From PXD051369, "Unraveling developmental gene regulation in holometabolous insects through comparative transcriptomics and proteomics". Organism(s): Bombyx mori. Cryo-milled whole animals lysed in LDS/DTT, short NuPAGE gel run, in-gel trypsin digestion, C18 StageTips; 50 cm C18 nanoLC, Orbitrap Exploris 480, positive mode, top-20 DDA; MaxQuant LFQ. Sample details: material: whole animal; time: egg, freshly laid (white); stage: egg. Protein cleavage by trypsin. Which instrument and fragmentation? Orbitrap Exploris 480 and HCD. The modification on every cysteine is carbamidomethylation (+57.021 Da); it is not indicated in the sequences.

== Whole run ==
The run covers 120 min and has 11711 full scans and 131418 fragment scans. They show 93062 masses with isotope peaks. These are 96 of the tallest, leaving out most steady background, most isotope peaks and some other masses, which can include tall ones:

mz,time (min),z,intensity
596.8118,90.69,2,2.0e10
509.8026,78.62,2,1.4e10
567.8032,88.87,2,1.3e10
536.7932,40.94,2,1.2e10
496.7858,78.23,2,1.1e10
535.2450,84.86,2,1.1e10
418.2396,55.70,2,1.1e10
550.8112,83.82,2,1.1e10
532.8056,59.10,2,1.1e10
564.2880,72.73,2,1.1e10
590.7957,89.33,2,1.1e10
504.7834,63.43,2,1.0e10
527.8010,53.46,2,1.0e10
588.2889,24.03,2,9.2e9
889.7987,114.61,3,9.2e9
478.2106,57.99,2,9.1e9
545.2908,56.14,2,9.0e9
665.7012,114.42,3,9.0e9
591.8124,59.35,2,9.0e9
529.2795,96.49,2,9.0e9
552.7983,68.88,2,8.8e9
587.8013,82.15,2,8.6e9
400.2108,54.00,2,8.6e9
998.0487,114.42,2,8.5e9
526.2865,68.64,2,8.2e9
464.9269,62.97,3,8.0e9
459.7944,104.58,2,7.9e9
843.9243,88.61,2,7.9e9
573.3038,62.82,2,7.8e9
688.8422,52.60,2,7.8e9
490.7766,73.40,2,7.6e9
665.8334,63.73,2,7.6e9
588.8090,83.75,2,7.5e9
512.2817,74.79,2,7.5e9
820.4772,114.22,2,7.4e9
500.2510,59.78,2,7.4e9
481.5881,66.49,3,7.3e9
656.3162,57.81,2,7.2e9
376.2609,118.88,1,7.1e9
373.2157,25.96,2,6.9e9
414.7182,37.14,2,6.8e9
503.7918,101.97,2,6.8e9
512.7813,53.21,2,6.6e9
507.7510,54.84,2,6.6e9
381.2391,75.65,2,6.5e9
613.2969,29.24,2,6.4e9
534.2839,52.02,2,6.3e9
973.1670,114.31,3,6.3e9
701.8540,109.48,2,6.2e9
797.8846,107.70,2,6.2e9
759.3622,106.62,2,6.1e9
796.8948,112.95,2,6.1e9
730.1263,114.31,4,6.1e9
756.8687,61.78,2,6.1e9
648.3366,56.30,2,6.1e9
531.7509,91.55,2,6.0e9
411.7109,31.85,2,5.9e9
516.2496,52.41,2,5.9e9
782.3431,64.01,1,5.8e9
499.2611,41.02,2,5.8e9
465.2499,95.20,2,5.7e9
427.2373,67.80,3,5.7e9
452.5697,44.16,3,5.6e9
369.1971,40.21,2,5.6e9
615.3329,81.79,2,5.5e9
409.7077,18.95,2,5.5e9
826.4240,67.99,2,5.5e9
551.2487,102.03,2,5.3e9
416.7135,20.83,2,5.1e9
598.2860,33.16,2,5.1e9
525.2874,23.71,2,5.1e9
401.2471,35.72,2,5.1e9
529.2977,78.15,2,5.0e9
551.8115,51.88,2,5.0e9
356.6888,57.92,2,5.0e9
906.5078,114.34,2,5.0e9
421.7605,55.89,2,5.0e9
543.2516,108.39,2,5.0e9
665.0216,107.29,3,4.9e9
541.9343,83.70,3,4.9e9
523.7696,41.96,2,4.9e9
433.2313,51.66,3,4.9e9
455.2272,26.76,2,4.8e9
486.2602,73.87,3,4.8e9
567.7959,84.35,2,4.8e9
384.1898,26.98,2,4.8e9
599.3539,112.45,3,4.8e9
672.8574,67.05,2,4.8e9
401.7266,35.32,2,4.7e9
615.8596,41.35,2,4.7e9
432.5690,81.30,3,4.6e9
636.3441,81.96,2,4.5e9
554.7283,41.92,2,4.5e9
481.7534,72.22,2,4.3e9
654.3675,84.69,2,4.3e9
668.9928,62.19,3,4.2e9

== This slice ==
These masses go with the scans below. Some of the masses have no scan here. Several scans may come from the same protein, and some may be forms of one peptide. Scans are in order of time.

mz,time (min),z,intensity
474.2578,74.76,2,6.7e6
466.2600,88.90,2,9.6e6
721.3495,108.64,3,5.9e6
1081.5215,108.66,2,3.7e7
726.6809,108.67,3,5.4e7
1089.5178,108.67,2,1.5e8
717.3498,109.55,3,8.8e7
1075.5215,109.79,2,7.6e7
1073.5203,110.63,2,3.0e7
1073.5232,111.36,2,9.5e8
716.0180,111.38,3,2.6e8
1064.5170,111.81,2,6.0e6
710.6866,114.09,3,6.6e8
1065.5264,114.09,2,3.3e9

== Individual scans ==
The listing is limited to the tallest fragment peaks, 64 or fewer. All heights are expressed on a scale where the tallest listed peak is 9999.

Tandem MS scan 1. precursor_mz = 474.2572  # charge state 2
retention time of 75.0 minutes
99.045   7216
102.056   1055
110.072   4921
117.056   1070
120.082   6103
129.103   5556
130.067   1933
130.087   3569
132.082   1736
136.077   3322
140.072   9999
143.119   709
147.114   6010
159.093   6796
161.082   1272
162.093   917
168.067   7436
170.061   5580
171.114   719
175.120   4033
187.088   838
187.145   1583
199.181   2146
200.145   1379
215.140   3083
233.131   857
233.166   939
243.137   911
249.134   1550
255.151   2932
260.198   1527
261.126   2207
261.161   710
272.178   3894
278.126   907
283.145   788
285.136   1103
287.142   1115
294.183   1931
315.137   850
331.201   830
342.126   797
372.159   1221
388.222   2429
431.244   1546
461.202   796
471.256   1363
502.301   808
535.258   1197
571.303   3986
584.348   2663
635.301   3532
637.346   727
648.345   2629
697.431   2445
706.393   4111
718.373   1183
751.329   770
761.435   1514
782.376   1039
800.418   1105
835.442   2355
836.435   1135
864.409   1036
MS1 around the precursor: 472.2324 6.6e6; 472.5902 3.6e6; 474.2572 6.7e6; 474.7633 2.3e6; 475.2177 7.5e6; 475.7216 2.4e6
Top candidate: WLLM[+15.9949]GPSK 98%
From: Egg-specific protein (693022, Q17219)
Identified fragments:
99.045   7216 (unknown)
102.056   1055 (unknown)
110.072   4921 (unknown)
117.056   1070 (unknown)
120.082   6103 (unknown)
129.103   5556 (y1-H2O)
130.067   1933 (unknown)
130.087   3569 (y1-NH3)
132.082   1736 (unknown)
136.077   3322 (unknown)
140.072   9999 (unknown)
143.119   709 (unknown)
147.114   6010 (y1)
159.093   6796 (imm W)
161.082   1272 (unknown)
162.093   917 (unknown)
168.067   7436 (unknown)
170.061   5580 (unknown)
171.114   719 (unknown)
175.120   4033 (unknown)
187.088   838 (unknown)
187.145   1583 (unknown)
199.181   2146 (unknown)
200.145   1379 (unknown)
215.140   3083 (unknown)
233.131   857 (unknown)
233.166   939 (unknown)
243.137   911 (unknown)
249.134   1550 (unknown)
255.151   2932 (unknown)
260.198   1527 (unknown)
261.126   2207 (unknown)
261.161   710 (unknown)
272.178   3894 (a2)
278.126   907 (unknown)
283.145   788 (unknown)
285.136   1103 (unknown)
287.142   1115 (unknown)
294.183   1931 (unknown)
315.137   850 (unknown)
331.201   830 (y3)
342.126   797 (unknown)
372.159   1221 (unknown)
388.222   2429 (y4)
431.244   1546 (unknown)
461.202   796 (unknown)
471.256   1363 (unknown)
502.301   808 (unknown)
535.258   1197 (y5)
571.303   3986 (unknown)
584.348   2663 (y6-CH4SO)
635.301   3532 (unknown)
637.346   727 (unknown)
648.345   2629 (y6)
697.431   2445 (y7-CH4SO)
706.393   4111 (unknown)
718.373   1183 (unknown)
751.329   770 (unknown)
761.435   1514 (y7)
782.376   1039 (unknown)
800.418   1105 (unknown)
835.442   2355 (unknown)
836.435   1135 (unknown)
864.409   1036 (unknown)

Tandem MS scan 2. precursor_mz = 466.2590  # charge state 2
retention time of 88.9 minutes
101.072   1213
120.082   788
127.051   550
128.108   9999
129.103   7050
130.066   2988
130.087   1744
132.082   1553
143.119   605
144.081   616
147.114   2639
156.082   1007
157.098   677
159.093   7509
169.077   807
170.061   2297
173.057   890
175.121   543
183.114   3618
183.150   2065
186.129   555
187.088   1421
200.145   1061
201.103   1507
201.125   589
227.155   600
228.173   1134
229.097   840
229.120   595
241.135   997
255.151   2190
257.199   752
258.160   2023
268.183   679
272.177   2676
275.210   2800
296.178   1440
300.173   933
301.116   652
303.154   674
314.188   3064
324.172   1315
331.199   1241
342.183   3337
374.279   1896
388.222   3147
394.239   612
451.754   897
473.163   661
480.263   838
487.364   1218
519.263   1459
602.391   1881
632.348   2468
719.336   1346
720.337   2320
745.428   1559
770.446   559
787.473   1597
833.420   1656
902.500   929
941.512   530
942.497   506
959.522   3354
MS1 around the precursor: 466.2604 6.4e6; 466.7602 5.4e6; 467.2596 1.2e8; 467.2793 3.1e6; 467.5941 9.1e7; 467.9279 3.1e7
Relative to scan 1, the neutral mass is about 16.00 Da lighter. The peaks in common include that scan's y1, y3 and y4. Moved by the same mass: that scan's y5 to 519.263, y6 to 632.348, y7 to 745.428.
Top candidate: WLLMGPSK 99%
From: Egg-specific protein (693022, Q17219)
Identified fragments:
101.072   1213 (unknown)
120.082   788 (unknown)
127.051   550 (unknown)
128.108   9999 (unknown)
129.103   7050 (y1-H2O)
130.066   2988 (unknown)
130.087   1744 (y1-NH3)
132.082   1553 (unknown)
143.119   605 (unknown)
144.081   616 (unknown)
147.114   2639 (y1)
156.082   1007 (unknown)
157.098   677 (unknown)
159.093   7509 (imm W)
169.077   807 (unknown)
170.061   2297 (unknown)
173.057   890 (unknown)
175.121   543 (unknown)
183.114   3618 (unknown)
183.150   2065 (unknown)
186.129   555 (unknown)
187.088   1421 (unknown)
200.145   1061 (unknown)
201.103   1507 (unknown)
201.125   589 (unknown)
227.155   600 (unknown)
228.173   1134 (unknown)
229.097   840 (unknown)
229.120   595 (unknown)
241.135   997 (unknown)
255.151   2190 (unknown)
257.199   752 (unknown)
258.160   2023 (unknown)
268.183   679 (unknown)
272.177   2676 (a2)
275.210   2800 (unknown)
296.178   1440 (unknown)
300.173   933 (b2)
301.116   652 (unknown)
303.154   674 (unknown)
314.188   3064 (unknown)
324.172   1315 (unknown)
331.199   1241 (y3)
342.183   3337 (unknown)
374.279   1896 (unknown)
388.222   3147 (y4)
394.239   612 (unknown)
451.754   897 (unknown)
473.163   661 (unknown)
480.263   838 (unknown)
487.364   1218 (unknown)
519.263   1459 (y5)
602.391   1881 (unknown)
632.348   2468 (y6)
719.336   1346 (unknown)
720.337   2320 (unknown)
745.428   1559 (y7)
770.446   559 (unknown)
787.473   1597 (unknown)
833.420   1656 (unknown)
902.500   929 (unknown)
941.512   530 (unknown)
942.497   506 (unknown)
959.522   3354 (unknown)

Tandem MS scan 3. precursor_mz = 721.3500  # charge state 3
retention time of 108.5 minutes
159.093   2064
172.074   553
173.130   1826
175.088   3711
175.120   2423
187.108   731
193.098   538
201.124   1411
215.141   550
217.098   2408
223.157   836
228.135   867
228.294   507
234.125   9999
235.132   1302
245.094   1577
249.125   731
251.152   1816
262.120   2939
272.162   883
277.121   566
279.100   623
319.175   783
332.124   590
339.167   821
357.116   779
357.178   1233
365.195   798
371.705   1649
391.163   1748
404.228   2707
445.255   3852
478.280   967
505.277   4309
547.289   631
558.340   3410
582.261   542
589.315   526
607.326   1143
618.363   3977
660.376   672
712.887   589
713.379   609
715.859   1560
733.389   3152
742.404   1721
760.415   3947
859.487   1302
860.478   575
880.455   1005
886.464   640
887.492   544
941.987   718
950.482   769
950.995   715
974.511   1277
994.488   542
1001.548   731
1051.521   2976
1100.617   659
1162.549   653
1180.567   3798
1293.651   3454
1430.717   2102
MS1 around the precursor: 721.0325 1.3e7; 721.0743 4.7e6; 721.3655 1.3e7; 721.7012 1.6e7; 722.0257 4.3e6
Top candidate: SLAYM[+15.9949]LSDAGYDVW[+15.9949]LGNVR 90%
From: Egg-specific protein (693022, Q17219)
Identified fragments:
159.093   2064 (imm W)
172.074   553 (unknown)
173.130   1826 (a2)
175.088   3711 (unknown)
175.120   2423 (y1)
187.108   731 (unknown)
193.098   538 (unknown)
201.124   1411 (b2)
215.141   550 (unknown)
217.098   2408 (unknown)
223.157   836 (unknown)
228.135   867 (unknown)
228.294   507 (unknown)
234.125   9999 (unknown)
235.132   1302 (unknown)
245.094   1577 (unknown)
249.125   731 (unknown)
251.152   1816 (unknown)
262.120   2939 (unknown)
272.162   883 (b3)
277.121   566 (unknown)
279.100   623 (unknown)
319.175   783 (unknown)
332.124   590 (unknown)
339.167   821 (unknown)
357.116   779 (unknown)
357.178   1233 (unknown)
365.195   798 (unknown)
371.705   1649 (unknown)
391.163   1748 (unknown)
404.228   2707 (unknown)
445.255   3852 (y4)
478.280   967 (unknown)
505.277   4309 (unknown)
547.289   631 (unknown)
558.340   3410 (y5)
582.261   542 (b5)
589.315   526 (unknown)
607.326   1143 (unknown)
618.363   3977 (unknown)
660.376   672 (unknown)
712.887   589 (unknown)
713.379   609 (unknown)
715.859   1560 (unknown)
733.389   3152 (unknown)
742.404   1721 (unknown)
760.415   3947 (y6)
859.487   1302 (y7)
860.478   575 (unknown)
880.455   1005 (unknown)
886.464   640 (unknown)
887.492   544 (unknown)
941.987   718 (unknown)
950.482   769 (unknown)
950.995   715 (unknown)
974.511   1277 (y8)
994.488   542 (unknown)
1001.548   731 (unknown)
1051.521   2976 (unknown)
1100.617   659 (unknown)
1162.549   653 (unknown)
1180.567   3798 (unknown)
1293.651   3454 (unknown)
1430.717   2102 (unknown)

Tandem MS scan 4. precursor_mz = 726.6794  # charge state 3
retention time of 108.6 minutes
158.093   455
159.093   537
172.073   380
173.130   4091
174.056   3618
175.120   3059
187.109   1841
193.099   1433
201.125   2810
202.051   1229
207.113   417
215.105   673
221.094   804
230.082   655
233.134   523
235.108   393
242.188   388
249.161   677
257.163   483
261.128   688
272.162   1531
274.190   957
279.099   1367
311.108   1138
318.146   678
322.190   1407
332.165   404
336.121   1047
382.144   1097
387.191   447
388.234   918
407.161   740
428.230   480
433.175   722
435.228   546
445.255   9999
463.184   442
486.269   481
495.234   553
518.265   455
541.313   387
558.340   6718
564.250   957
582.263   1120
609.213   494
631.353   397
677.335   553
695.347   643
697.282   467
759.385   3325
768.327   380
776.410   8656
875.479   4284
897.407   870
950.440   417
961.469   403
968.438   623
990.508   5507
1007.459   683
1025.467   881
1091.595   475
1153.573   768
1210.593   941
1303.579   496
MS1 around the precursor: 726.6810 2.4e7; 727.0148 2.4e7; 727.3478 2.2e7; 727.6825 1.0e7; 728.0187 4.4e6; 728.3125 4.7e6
Against scan 3, this peptide measures about 15.99 Da heavier. Shared peaks include scan 3's b2, b3, b5, y1, y4 and y5. Shifted by that mass: scan 3's y6 to 776.410, y7 to 875.479, y8 to 990.508.
Top candidate: SLAYM[+15.9949]LSDAGYDVW[+31.9898]LGNVR 90%
From: Egg-specific protein (693022, Q17219)
Identified fragments:
158.093   455 (y1-NH3)
159.093   537 (imm W)
172.073   380 (internal GN)
173.130   4091 (a2)
174.056   3618 (unknown)
175.120   3059 (y1)
187.109   1841 (internal DV-CO)
193.099   1433 (internal GY-CO)
201.125   2810 (b2)
202.051   1229 (unknown)
207.113   417 (internal AY-CO)
215.105   673 (internal DV)
221.094   804 (internal GY)
230.082   655 (unknown)
233.134   523 (internal M[+15.9949]L-CO)
235.108   393 (internal AY)
242.188   388 (unknown)
249.161   677 (unknown)
257.163   483 (y2-NH3)
261.128   688 (internal M[+15.9949]L)
272.162   1531 (b3)
274.190   957 (y2)
279.099   1367 (internal YD)
311.108   1138 (internal YM[+15.9949])
318.146   678 (internal VW[+31.9898])
322.190   1407 (unknown)
332.165   404 (internal W[+31.9898]L)
336.121   1047 (internal GYD)
382.144   1097 (internal AYM[+15.9949])
387.191   447 (internal LSDA)
388.234   918 (y3)
407.161   740 (internal DAGY)
428.230   480 (y4-NH3)
433.175   722 (internal DVW[+31.9898])
435.228   546 (b4)
445.255   9999 (y4)
463.184   442 (unknown)
486.269   481 (unknown)
495.234   553 (internal LAYM[+15.9949])
518.265   455 (b5-CH4SO)
541.313   387 (y5-NH3)
558.340   6718 (y5)
564.250   957 (b5-H2O)
582.263   1120 (b5)
609.213   494 (unknown)
631.353   397 (b6-CH4SO)
677.335   553 (b6-H2O)
695.347   643 (b6)
697.282   467 (unknown)
759.385   3325 (y6-NH3)
768.327   380 (unknown)
776.410   8656 (y6)
875.479   4284 (y7)
897.407   870 (b8)
950.440   417 (b9-H2O)
961.469   403 (b10-CH4SO)
968.438   623 (b9)
990.508   5507 (y8)
1007.459   683 (b10-H2O)
1025.467   881 (b10)
1091.595   475 (unknown)
1153.573   768 (y9)
1210.593   941 (y10)
1303.579   496 (unknown)

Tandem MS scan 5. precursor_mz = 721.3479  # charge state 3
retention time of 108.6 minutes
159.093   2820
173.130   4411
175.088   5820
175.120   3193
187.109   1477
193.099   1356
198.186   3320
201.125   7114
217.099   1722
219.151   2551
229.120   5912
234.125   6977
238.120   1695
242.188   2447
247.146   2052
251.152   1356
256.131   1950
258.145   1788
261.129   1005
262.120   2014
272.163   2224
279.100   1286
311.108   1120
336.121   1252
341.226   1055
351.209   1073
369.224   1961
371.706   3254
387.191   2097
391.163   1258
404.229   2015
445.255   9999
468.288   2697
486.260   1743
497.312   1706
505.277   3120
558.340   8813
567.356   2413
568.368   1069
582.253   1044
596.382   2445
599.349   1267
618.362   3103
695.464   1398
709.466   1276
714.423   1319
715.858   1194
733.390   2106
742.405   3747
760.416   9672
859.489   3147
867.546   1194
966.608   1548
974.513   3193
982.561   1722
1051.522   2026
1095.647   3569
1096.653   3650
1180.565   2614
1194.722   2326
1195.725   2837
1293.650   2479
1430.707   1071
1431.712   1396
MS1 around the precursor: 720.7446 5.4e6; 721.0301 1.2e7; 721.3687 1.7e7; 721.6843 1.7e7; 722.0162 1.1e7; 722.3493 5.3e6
The same precursor as scan 3 and at about the same time. The peaks in common include that scan's b2, b3, y1, y4, y5, y6, y7 and y8.
Top candidate: SLAYM[+15.9949]LSDAGYDVW[+15.9949]LGNVR 90%
From: Egg-specific protein (693022, Q17219)
Identified fragments:
159.093   2820 (imm W)
173.130   4411 (a2)
175.088   5820 (unknown)
175.120   3193 (y1)
187.109   1477 (unknown)
193.099   1356 (unknown)
198.186   3320 (unknown)
201.125   7114 (b2)
217.099   1722 (unknown)
219.151   2551 (unknown)
229.120   5912 (unknown)
234.125   6977 (unknown)
238.120   1695 (unknown)
242.188   2447 (unknown)
247.146   2052 (unknown)
251.152   1356 (unknown)
256.131   1950 (unknown)
258.145   1788 (unknown)
261.129   1005 (unknown)
262.120   2014 (unknown)
272.163   2224 (b3)
279.100   1286 (unknown)
311.108   1120 (unknown)
336.121   1252 (internal GYD)
341.226   1055 (unknown)
351.209   1073 (unknown)
369.224   1961 (unknown)
371.706   3254 (unknown)
387.191   2097 (internal LSDA)
391.163   1258 (unknown)
404.229   2015 (unknown)
445.255   9999 (y4)
468.288   2697 (unknown)
486.260   1743 (unknown)
497.312   1706 (unknown)
505.277   3120 (unknown)
558.340   8813 (y5)
567.356   2413 (unknown)
568.368   1069 (unknown)
582.253   1044 (unknown)
596.382   2445 (unknown)
599.349   1267 (unknown)
618.362   3103 (unknown)
695.464   1398 (unknown)
709.466   1276 (unknown)
714.423   1319 (unknown)
715.858   1194 (unknown)
733.390   2106 (unknown)
742.405   3747 (unknown)
760.416   9672 (y6)
859.489   3147 (y7)
867.546   1194 (unknown)
966.608   1548 (unknown)
974.513   3193 (y8)
982.561   1722 (unknown)
1051.522   2026 (unknown)
1095.647   3569 (unknown)
1096.653   3650 (unknown)
1180.565   2614 (unknown)
1194.722   2326 (unknown)
1195.725   2837 (unknown)
1293.650   2479 (unknown)
1430.707   1071 (unknown)
1431.712   1396 (unknown)

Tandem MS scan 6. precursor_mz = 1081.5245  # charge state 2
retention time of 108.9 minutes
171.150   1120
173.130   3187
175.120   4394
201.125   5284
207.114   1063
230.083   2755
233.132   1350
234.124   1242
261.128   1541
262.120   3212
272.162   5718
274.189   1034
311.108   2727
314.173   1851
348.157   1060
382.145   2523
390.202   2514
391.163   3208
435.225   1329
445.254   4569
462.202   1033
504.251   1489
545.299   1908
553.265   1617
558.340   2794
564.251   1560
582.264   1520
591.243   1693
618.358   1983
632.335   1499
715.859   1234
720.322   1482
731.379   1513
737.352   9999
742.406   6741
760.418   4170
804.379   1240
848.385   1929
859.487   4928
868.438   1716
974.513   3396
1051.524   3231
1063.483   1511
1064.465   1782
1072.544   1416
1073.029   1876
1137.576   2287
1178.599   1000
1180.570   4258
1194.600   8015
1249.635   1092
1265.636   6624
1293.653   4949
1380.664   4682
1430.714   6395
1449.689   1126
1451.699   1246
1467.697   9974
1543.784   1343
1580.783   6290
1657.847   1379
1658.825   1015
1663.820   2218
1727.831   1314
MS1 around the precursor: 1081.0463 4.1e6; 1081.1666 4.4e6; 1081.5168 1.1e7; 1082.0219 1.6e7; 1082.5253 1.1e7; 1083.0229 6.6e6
Same neutral mass as scan 3, at another charge and at about the same time. The peaks in common include that scan's b3, b5, y1, y4, y5, y6, y7 and y8.
Top candidate: SLAYM[+15.9949]LSDAGYDVW[+15.9949]LGNVR 90%
From: Egg-specific protein (693022, Q17219)
Identified fragments:
171.150   1120 (unknown)
173.130   3187 (a2)
175.120   4394 (y1)
201.125   5284 (b2)
207.114   1063 (unknown)
230.083   2755 (unknown)
233.132   1350 (internal M[+15.9949]L-CO)
234.124   1242 (unknown)
261.128   1541 (internal M[+15.9949]L)
262.120   3212 (unknown)
272.162   5718 (b3)
274.189   1034 (y2)
311.108   2727 (internal YM[+15.9949])
314.173   1851 (unknown)
348.157   1060 (unknown)
382.145   2523 (internal AYM[+15.9949])
390.202   2514 (unknown)
391.163   3208 (unknown)
435.225   1329 (b4)
445.254   4569 (y4)
462.202   1033 (unknown)
504.251   1489 (unknown)
545.299   1908 (unknown)
553.265   1617 (unknown)
558.340   2794 (y5)
564.251   1560 (b5-H2O)
582.264   1520 (b5)
591.243   1693 (unknown)
618.358   1983 (unknown)
632.335   1499 (unknown)
715.859   1234 (unknown)
720.322   1482 (unknown)
731.379   1513 (unknown)
737.352   9999 (unknown)
742.406   6741 (unknown)
760.418   4170 (y6)
804.379   1240 (unknown)
848.385   1929 (unknown)
859.487   4928 (y7)
868.438   1716 (unknown)
974.513   3396 (y8)
1051.524   3231 (unknown)
1063.483   1511 (unknown)
1064.465   1782 (unknown)
1072.544   1416 (unknown)
1073.029   1876 (unknown)
1137.576   2287 (y9)
1178.599   1000 (unknown)
1180.570   4258 (unknown)
1194.600   8015 (y10)
1249.635   1092 (unknown)
1265.636   6624 (y11)
1293.653   4949 (unknown)
1380.664   4682 (y12)
1430.714   6395 (unknown)
1449.689   1126 (y13-H2O)
1451.699   1246 (unknown)
1467.697   9974 (y13)
1543.784   1343 (unknown)
1580.783   6290 (y14)
1657.847   1379 (unknown)
1658.825   1015 (unknown)
1663.820   2218 (y15-CH4SO)
1727.831   1314 (y15)

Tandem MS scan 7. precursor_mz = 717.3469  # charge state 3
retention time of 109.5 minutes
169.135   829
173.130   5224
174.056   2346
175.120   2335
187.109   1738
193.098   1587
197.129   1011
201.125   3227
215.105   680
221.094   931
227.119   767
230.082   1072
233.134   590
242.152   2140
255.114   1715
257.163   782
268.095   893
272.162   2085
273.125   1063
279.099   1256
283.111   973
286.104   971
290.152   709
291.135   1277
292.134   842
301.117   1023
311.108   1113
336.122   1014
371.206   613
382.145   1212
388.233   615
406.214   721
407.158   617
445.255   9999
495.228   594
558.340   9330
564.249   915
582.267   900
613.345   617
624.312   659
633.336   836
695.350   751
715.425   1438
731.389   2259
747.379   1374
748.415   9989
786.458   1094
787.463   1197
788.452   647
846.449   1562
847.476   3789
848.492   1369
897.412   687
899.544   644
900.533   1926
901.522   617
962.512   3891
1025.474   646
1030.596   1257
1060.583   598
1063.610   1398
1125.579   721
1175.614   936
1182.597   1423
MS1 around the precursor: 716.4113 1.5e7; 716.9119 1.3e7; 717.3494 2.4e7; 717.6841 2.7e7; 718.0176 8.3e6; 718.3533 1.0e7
Compared with scan 5, the neutral mass is about 12.00 Da lighter. Shared peaks include scan 5's b2, b3, y1, y4 and y5. Moved by the same mass: that scan's y6 to 748.415, y7 to 847.476, y8 to 962.512.
Top candidate: SLAYM[+15.9949]LSDAGYDVW[+3.9949]LGNVR 90%
From: Egg-specific protein (693022, Q17219)
Identified fragments:
169.135   829 (unknown)
173.130   5224 (a2)
174.056   2346 (unknown)
175.120   2335 (y1)
187.109   1738 (internal DV-CO)
193.098   1587 (internal GY-CO)
197.129   1011 (unknown)
201.125   3227 (b2)
215.105   680 (internal DV)
221.094   931 (internal GY)
227.119   767 (unknown)
230.082   1072 (unknown)
233.134   590 (unknown)
242.152   2140 (unknown)
255.114   1715 (unknown)
257.163   782 (y2-NH3)
268.095   893 (unknown)
272.162   2085 (b3)
273.125   1063 (unknown)
279.099   1256 (internal YD)
283.111   973 (internal YM[+15.9949]-CO)
286.104   971 (unknown)
290.152   709 (internal VW[+3.9949])
291.135   1277 (unknown)
292.134   842 (internal AGY)
301.117   1023 (unknown)
311.108   1113 (internal YM[+15.9949])
336.122   1014 (internal GYD)
371.206   613 (y3-NH3)
382.145   1212 (internal AYM[+15.9949])
388.233   615 (y3)
406.214   721 (unknown)
407.158   617 (internal DAGY)
445.255   9999 (y4)
495.228   594 (internal LAYM[+15.9949])
558.340   9330 (y5)
564.249   915 (b5-H2O)
582.267   900 (b5)
613.345   617 (unknown)
624.312   659 (unknown)
633.336   836 (unknown)
695.350   751 (b6)
715.425   1438 (unknown)
731.389   2259 (y6-NH3)
747.379   1374 (unknown)
748.415   9989 (y6)
786.458   1094 (unknown)
787.463   1197 (unknown)
788.452   647 (unknown)
846.449   1562 (unknown)
847.476   3789 (y7)
848.492   1369 (unknown)
897.412   687 (b8)
899.544   644 (unknown)
900.533   1926 (unknown)
901.522   617 (unknown)
962.512   3891 (y8)
1025.474   646 (b10)
1030.596   1257 (unknown)
1060.583   598 (unknown)
1063.610   1398 (unknown)
1125.579   721 (y9)
1175.614   936 (unknown)
1182.597   1423 (y10)

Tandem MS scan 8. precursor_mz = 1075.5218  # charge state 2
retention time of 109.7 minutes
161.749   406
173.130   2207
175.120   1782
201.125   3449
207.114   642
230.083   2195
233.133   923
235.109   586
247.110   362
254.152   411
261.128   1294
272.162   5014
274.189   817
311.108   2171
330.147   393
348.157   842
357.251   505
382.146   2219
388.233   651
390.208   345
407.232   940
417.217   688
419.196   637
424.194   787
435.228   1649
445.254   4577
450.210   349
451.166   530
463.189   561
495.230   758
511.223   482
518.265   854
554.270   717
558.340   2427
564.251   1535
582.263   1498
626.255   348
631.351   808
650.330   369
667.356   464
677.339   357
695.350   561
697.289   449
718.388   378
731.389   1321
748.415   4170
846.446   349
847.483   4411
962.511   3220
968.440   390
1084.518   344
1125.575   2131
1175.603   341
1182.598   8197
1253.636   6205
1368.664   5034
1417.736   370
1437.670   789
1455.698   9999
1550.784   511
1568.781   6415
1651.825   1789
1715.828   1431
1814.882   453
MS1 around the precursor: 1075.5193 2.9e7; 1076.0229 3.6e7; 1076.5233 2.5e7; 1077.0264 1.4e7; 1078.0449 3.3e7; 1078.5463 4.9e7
Same neutral mass as scan 7, at another charge and at about the same time. Shared peaks include scan 7's y3, y4, y5, y6, y7, y8, y9 and y10.
Top candidate: SLAYM[+15.9949]LSDAGYDVW[+3.9949]LGNVR 90%
From: Egg-specific protein (693022, Q17219)
Identified fragments:
161.749   406 (unknown)
173.130   2207 (a2)
175.120   1782 (y1)
201.125   3449 (b2)
207.114   642 (internal AY-CO)
230.083   2195 (unknown)
233.133   923 (internal M[+15.9949]L-CO)
235.109   586 (internal AY)
247.110   362 (unknown)
254.152   411 (b3-H2O)
261.128   1294 (internal M[+15.9949]L)
272.162   5014 (b3)
274.189   817 (y2)
311.108   2171 (internal YM[+15.9949])
330.147   393 (unknown)
348.157   842 (unknown)
357.251   505 (unknown)
382.146   2219 (internal AYM[+15.9949])
388.233   651 (y3)
390.208   345 (unknown)
407.232   940 (a4)
417.217   688 (b4-H2O)
419.196   637 (unknown)
424.194   787 (internal YM[+15.9949]L)
435.228   1649 (b4)
445.254   4577 (y4)
450.210   349 (unknown)
451.166   530 (unknown)
463.189   561 (internal M[+15.9949]LSD)
495.230   758 (internal LAYM[+15.9949])
511.223   482 (internal YM[+15.9949]LS)
518.265   854 (b5-CH4SO)
554.270   717 (a5)
558.340   2427 (y5)
564.251   1535 (b5-H2O)
582.263   1498 (b5)
626.255   348 (unknown)
631.351   808 (b6-CH4SO)
650.330   369 (unknown)
667.356   464 (a6)
677.339   357 (b6-H2O)
695.350   561 (b6)
697.289   449 (unknown)
718.388   378 (unknown)
731.389   1321 (y6-NH3)
748.415   4170 (y6)
846.446   349 (unknown)
847.483   4411 (y7)
962.511   3220 (y8)
968.440   390 (b9)
1084.518   344 (unknown)
1125.575   2131 (y9)
1175.603   341 (unknown)
1182.598   8197 (y10)
1253.636   6205 (y11)
1368.664   5034 (y12)
1417.736   370 (unknown)
1437.670   789 (unknown)
1455.698   9999 (y13)
1550.784   511 (unknown)
1568.781   6415 (y14)
1651.825   1789 (y15-CH4SO)
1715.828   1431 (y15)
1814.882   453 (y16-CH4SO)

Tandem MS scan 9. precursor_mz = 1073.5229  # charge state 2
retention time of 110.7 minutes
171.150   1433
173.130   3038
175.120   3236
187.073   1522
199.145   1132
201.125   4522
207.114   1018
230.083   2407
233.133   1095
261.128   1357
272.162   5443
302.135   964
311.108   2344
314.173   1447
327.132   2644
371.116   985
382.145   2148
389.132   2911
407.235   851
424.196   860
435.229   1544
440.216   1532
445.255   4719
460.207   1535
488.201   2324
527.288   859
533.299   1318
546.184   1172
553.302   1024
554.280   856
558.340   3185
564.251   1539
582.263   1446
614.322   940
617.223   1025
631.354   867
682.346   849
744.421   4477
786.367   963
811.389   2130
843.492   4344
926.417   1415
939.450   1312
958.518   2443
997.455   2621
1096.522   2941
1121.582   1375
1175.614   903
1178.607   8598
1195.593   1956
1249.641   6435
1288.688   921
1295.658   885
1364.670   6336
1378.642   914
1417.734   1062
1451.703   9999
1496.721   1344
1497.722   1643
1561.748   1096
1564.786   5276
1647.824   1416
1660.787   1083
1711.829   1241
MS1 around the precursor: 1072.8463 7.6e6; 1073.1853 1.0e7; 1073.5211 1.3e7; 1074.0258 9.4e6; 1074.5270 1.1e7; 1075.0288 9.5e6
Compared with scan 5, the neutral mass is about 15.99 Da lighter. Recurring here: that scan's b2, b3, y1, y4 and y5. Moved by the same mass: scan 5's y6 to 744.421, y7 to 843.492, y8 to 958.518.
Top candidate: SLAYM[+15.9949]LSDAGYDVWLGNVR 99%
From: Egg-specific protein (693022, Q17219)
Identified fragments:
171.150   1433 (unknown)
173.130   3038 (a2)
175.120   3236 (y1)
187.073   1522 (internal DA)
199.145   1132 (unknown)
201.125   4522 (b2)
207.114   1018 (unknown)
230.083   2407 (unknown)
233.133   1095 (internal M[+15.9949]L-CO)
261.128   1357 (internal M[+15.9949]L)
272.162   5443 (b3)
302.135   964 (unknown)
311.108   2344 (internal YM[+15.9949])
314.173   1447 (unknown)
327.132   2644 (unknown)
371.116   985 (unknown)
382.145   2148 (internal AYM[+15.9949])
389.132   2911 (unknown)
407.235   851 (a4)
424.196   860 (internal YM[+15.9949]L)
435.229   1544 (b4)
440.216   1532 (unknown)
445.255   4719 (y4)
460.207   1535 (unknown)
488.201   2324 (unknown)
527.288   859 (unknown)
533.299   1318 (unknown)
546.184   1172 (unknown)
553.302   1024 (unknown)
554.280   856 (unknown)
558.340   3185 (y5)
564.251   1539 (b5-H2O)
582.263   1446 (b5)
614.322   940 (unknown)
617.223   1025 (unknown)
631.354   867 (b6-CH4SO)
682.346   849 (unknown)
744.421   4477 (y6)
786.367   963 (unknown)
811.389   2130 (unknown)
843.492   4344 (y7)
926.417   1415 (unknown)
939.450   1312 (unknown)
958.518   2443 (y8)
997.455   2621 (unknown)
1096.522   2941 (unknown)
1121.582   1375 (y9)
1175.614   903 (unknown)
1178.607   8598 (y10)
1195.593   1956 (unknown)
1249.641   6435 (y11)
1288.688   921 (unknown)
1295.658   885 (unknown)
1364.670   6336 (y12)
1378.642   914 (unknown)
1417.734   1062 (unknown)
1451.703   9999 (y13)
1496.721   1344 (unknown)
1497.722   1643 (unknown)
1561.748   1096 (unknown)
1564.786   5276 (y14)
1647.824   1416 (y15-CH4SO)
1660.787   1083 (unknown)
1711.829   1241 (y15)

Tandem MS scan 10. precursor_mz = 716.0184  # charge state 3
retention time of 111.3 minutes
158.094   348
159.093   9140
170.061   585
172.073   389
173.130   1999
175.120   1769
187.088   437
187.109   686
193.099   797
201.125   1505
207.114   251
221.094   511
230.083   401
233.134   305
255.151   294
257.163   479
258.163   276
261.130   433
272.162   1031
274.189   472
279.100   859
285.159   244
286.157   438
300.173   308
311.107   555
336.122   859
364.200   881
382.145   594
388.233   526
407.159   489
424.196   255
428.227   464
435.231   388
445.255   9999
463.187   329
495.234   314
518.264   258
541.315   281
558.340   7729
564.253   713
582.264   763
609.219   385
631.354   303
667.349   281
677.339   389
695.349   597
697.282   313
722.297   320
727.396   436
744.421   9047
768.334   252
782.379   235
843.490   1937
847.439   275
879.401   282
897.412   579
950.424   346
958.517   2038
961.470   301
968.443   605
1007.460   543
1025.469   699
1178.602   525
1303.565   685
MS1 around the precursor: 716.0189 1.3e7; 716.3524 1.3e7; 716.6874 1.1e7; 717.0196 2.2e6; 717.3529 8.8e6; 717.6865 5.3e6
The same neutral mass as scan 9, at another charge. Shared peaks include scan 9's b5, y1, y4, y5, y6, y7, y8 and y10.
Top candidate: SLAYM[+15.9949]LSDAGYDVWLGNVR 99%
From: Egg-specific protein (693022, Q17219)
Identified fragments:
158.094   348 (y1-NH3)
159.093   9140 (imm W)
170.061   585 (unknown)
172.073   389 (internal GN)
173.130   1999 (a2)
175.120   1769 (y1)
187.088   437 (unknown)
187.109   686 (unknown)
193.099   797 (internal GY-CO)
201.125   1505 (b2)
207.114   251 (unknown)
221.094   511 (internal GY)
230.083   401 (unknown)
233.134   305 (internal M[+15.9949]L-CO)
255.151   294 (unknown)
257.163   479 (y2-NH3)
258.163   276 (internal VW-CO)
261.130   433 (internal M[+15.9949]L)
272.162   1031 (b3)
274.189   472 (y2)
279.100   859 (internal YD)
285.159   244 (internal LGN)
286.157   438 (internal VW)
300.173   308 (internal WL)
311.107   555 (internal YM[+15.9949])
336.122   859 (internal GYD)
364.200   881 (y6-NH3 2+)
382.145   594 (internal AYM[+15.9949])
388.233   526 (y3)
407.159   489 (internal DAGY)
424.196   255 (internal YM[+15.9949]L)
428.227   464 (y4-NH3)
435.231   388 (b4)
445.255   9999 (y4)
463.187   329 (internal M[+15.9949]LSD)
495.234   314 (internal LAYM[+15.9949])
518.264   258 (b5-CH4SO)
541.315   281 (y5-NH3)
558.340   7729 (y5)
564.253   713 (b5-H2O)
582.264   763 (b5)
609.219   385 (unknown)
631.354   303 (b6-CH4SO)
667.349   281 (a6)
677.339   389 (b6-H2O)
695.349   597 (b6)
697.282   313 (unknown)
722.297   320 (unknown)
727.396   436 (y6-NH3)
744.421   9047 (y6)
768.334   252 (unknown)
782.379   235 (b7)
843.490   1937 (y7)
847.439   275 (unknown)
879.401   282 (b8-H2O)
897.412   579 (b8)
950.424   346 (unknown)
958.517   2038 (y8)
961.470   301 (b10-CH4SO)
968.443   605 (b9)
1007.460   543 (b10-H2O)
1025.469   699 (b10)
1178.602   525 (y10)
1303.565   685 (b12)

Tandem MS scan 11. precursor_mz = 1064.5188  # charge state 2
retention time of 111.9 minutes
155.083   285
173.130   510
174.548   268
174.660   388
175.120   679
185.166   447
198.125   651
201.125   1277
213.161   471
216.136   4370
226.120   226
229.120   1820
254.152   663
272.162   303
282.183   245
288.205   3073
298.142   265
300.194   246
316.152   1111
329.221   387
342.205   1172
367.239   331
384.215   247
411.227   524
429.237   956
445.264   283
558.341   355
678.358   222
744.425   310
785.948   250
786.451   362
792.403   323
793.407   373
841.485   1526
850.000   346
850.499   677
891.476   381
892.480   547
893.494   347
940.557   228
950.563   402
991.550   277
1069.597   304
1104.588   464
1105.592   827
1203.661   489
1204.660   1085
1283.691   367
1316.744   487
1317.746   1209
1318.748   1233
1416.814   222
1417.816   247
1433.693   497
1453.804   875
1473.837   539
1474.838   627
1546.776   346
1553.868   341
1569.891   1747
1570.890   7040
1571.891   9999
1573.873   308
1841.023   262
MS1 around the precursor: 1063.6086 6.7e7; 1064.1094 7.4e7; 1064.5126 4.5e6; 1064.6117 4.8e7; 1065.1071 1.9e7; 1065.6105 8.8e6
Top candidate: SLAYM[+15.9949]LSD[-18.0106]AGYDVWLGNVR 15%; else SLAYM[+15.9949]LSDAGYD[-18.0106]VWLGNVR 15%; else SLAYM[+15.9949]LS[-18.0106]DAGYDVWLGNVR 10%
The fragments leave the site open.
From: Egg-specific protein (693022, Q17219), if the peptide is right
Identified fragments (best match):
155.083   285 (unknown)
173.130   510 (a2)
174.548   268 (unknown)
174.660   388 (unknown)
175.120   679 (y1)
185.166   447 (unknown)
198.125   651 (unknown)
201.125   1277 (b2)
213.161   471 (unknown)
216.136   4370 (unknown)
226.120   226 (unknown)
229.120   1820 (unknown)
254.152   663 (b3-H2O)
272.162   303 (b3)
282.183   245 (unknown)
288.205   3073 (unknown)
298.142   265 (unknown)
300.194   246 (unknown)
316.152   1111 (unknown)
329.221   387 (unknown)
342.205   1172 (unknown)
367.239   331 (unknown)
384.215   247 (unknown)
411.227   524 (unknown)
429.237   956 (unknown)
445.264   283 (unknown)
558.341   355 (y5)
678.358   222 (unknown)
744.425   310 (y6)
785.948   250 (unknown)
786.451   362 (unknown)
792.403   323 (unknown)
793.407   373 (unknown)
841.485   1526 (unknown)
850.000   346 (unknown)
850.499   677 (unknown)
891.476   381 (unknown)
892.480   547 (unknown)
893.494   347 (unknown)
940.557   228 (unknown)
950.563   402 (unknown)
991.550   277 (unknown)
1069.597   304 (unknown)
1104.588   464 (unknown)
1105.592   827 (unknown)
1203.661   489 (unknown)
1204.660   1085 (unknown)
1283.691   367 (unknown)
1316.744   487 (unknown)
1317.746   1209 (unknown)
1318.748   1233 (unknown)
1416.814   222 (unknown)
1417.816   247 (unknown)
1433.693   497 (y13)
1453.804   875 (unknown)
1473.837   539 (unknown)
1474.838   627 (unknown)
1546.776   346 (y14)
1553.868   341 (unknown)
1569.891   1747 (unknown)
1570.890   7040 (unknown)
1571.891   9999 (unknown)
1573.873   308 (unknown)
1841.023   262 (unknown)

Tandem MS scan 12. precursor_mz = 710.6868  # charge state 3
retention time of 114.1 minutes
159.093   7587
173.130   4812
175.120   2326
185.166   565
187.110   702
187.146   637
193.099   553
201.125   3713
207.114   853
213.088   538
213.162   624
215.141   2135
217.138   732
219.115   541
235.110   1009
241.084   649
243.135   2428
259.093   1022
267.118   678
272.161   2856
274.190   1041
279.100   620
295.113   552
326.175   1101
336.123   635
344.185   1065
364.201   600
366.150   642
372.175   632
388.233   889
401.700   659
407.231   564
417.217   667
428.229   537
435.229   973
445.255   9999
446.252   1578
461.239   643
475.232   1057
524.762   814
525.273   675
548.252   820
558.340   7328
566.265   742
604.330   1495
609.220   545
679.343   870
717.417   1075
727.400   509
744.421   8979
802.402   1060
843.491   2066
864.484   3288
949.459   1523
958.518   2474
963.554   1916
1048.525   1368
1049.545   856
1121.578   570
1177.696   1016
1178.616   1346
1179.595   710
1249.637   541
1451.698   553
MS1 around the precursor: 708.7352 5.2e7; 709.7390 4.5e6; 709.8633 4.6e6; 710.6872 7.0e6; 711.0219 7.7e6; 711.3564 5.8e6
Relative to scan 9, this peptide measures about 15.99 Da lighter. The peaks in common include scan 9's y5, y6, y7, y8, y9, y10, y11 and y13. Moved by the same mass: that scan's b5 to 566.265.
Top candidate: SLAYMLSDAGYDVWLGNVR 99%
From: Egg-specific protein (693022, Q17219)
Identified fragments:
159.093   7587 (imm W)
173.130   4812 (a2)
175.120   2326 (y1)
185.166   565 (unknown)
187.110   702 (unknown)
187.146   637 (unknown)
193.099   553 (unknown)
201.125   3713 (b2)
207.114   853 (internal AY-CO)
213.088   538 (unknown)
213.162   624 (unknown)
215.141   2135 (unknown)
217.138   732 (unknown)
219.115   541 (unknown)
235.110   1009 (internal AY)
241.084   649 (unknown)
243.135   2428 (unknown)
259.093   1022 (unknown)
267.118   678 (internal YM-CO)
272.161   2856 (b3)
274.190   1041 (y2)
279.100   620 (internal YD)
295.113   552 (internal YM)
326.175   1101 (unknown)
336.123   635 (internal GYD)
344.185   1065 (unknown)
364.201   600 (y6-NH3 2+)
366.150   642 (internal AYM)
372.175   632 (unknown)
388.233   889 (y3)
401.700   659 (unknown)
407.231   564 (a4)
417.217   667 (b4-H2O)
428.229   537 (y4-NH3)
435.229   973 (b4)
445.255   9999 (y4)
446.252   1578 (unknown)
461.239   643 (unknown)
475.232   1057 (unknown)
524.762   814 (unknown)
525.273   675 (unknown)
548.252   820 (b5-H2O)
558.340   7328 (y5)
566.265   742 (b5)
604.330   1495 (unknown)
609.220   545 (unknown)
679.343   870 (unknown)
717.417   1075 (unknown)
727.400   509 (y6-NH3)
744.421   8979 (y6)
802.402   1060 (unknown)
843.491   2066 (y7)
864.484   3288 (unknown)
949.459   1523 (unknown)
958.518   2474 (y8)
963.554   1916 (unknown)
1048.525   1368 (unknown)
1049.545   856 (unknown)
1121.578   570 (y9)
1177.696   1016 (unknown)
1178.616   1346 (y10)
1179.595   710 (unknown)
1249.637   541 (y11)
1451.698   553 (y13)

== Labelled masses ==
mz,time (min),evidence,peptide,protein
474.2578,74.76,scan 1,WLLM[+15.9949]GPSK,Egg-specific protein (Q17219)
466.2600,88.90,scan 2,WLLMGPSK,Egg-specific protein (Q17219)
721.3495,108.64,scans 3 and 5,SLAYM[+15.9949]LSDAGYDVW[+15.9949]LGNVR,Egg-specific protein (Q17219)
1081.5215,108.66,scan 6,SLAYM[+15.9949]LSDAGYDVW[+15.9949]LGNVR,Egg-specific protein (Q17219)
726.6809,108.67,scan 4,SLAYM[+15.9949]LSDAGYDVW[+31.9898]LGNVR,Egg-specific protein (Q17219)
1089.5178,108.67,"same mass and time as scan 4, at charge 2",SLAYM[+15.9949]LSDAGYDVW[+31.9898]LGNVR,Egg-specific protein (Q17219)
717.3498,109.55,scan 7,SLAYM[+15.9949]LSDAGYDVW[+3.9949]LGNVR,Egg-specific protein (Q17219)
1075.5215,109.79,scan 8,SLAYM[+15.9949]LSDAGYDVW[+3.9949]LGNVR,Egg-specific protein (Q17219)
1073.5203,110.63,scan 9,SLAYM[+15.9949]LSDAGYDVWLGNVR,Egg-specific protein (Q17219)
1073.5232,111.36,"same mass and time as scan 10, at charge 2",SLAYM[+15.9949]LSDAGYDVWLGNVR,Egg-specific protein (Q17219)
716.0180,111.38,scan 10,SLAYM[+15.9949]LSDAGYDVWLGNVR,Egg-specific protein (Q17219)
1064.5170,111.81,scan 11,SLAYM[+15.9949]LSD[-18.0106]AGYDVWLGNVR (only a guess),"Egg-specific protein (Q17219), if the peptide is right"
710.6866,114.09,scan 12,SLAYMLSDAGYDVWLGNVR,Egg-specific protein (Q17219)
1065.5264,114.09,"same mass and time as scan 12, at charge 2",SLAYMLSDAGYDVWLGNVR,Egg-specific protein (Q17219)

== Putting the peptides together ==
- Scans 1, 2, 3, 4, 5, 6, 7, 8, 9, 10 and 12: 2 peptides of Egg-specific protein (693022, Q17219). These scans cover residues 249-275 of its 559 residues. Scan 11 may belong here too.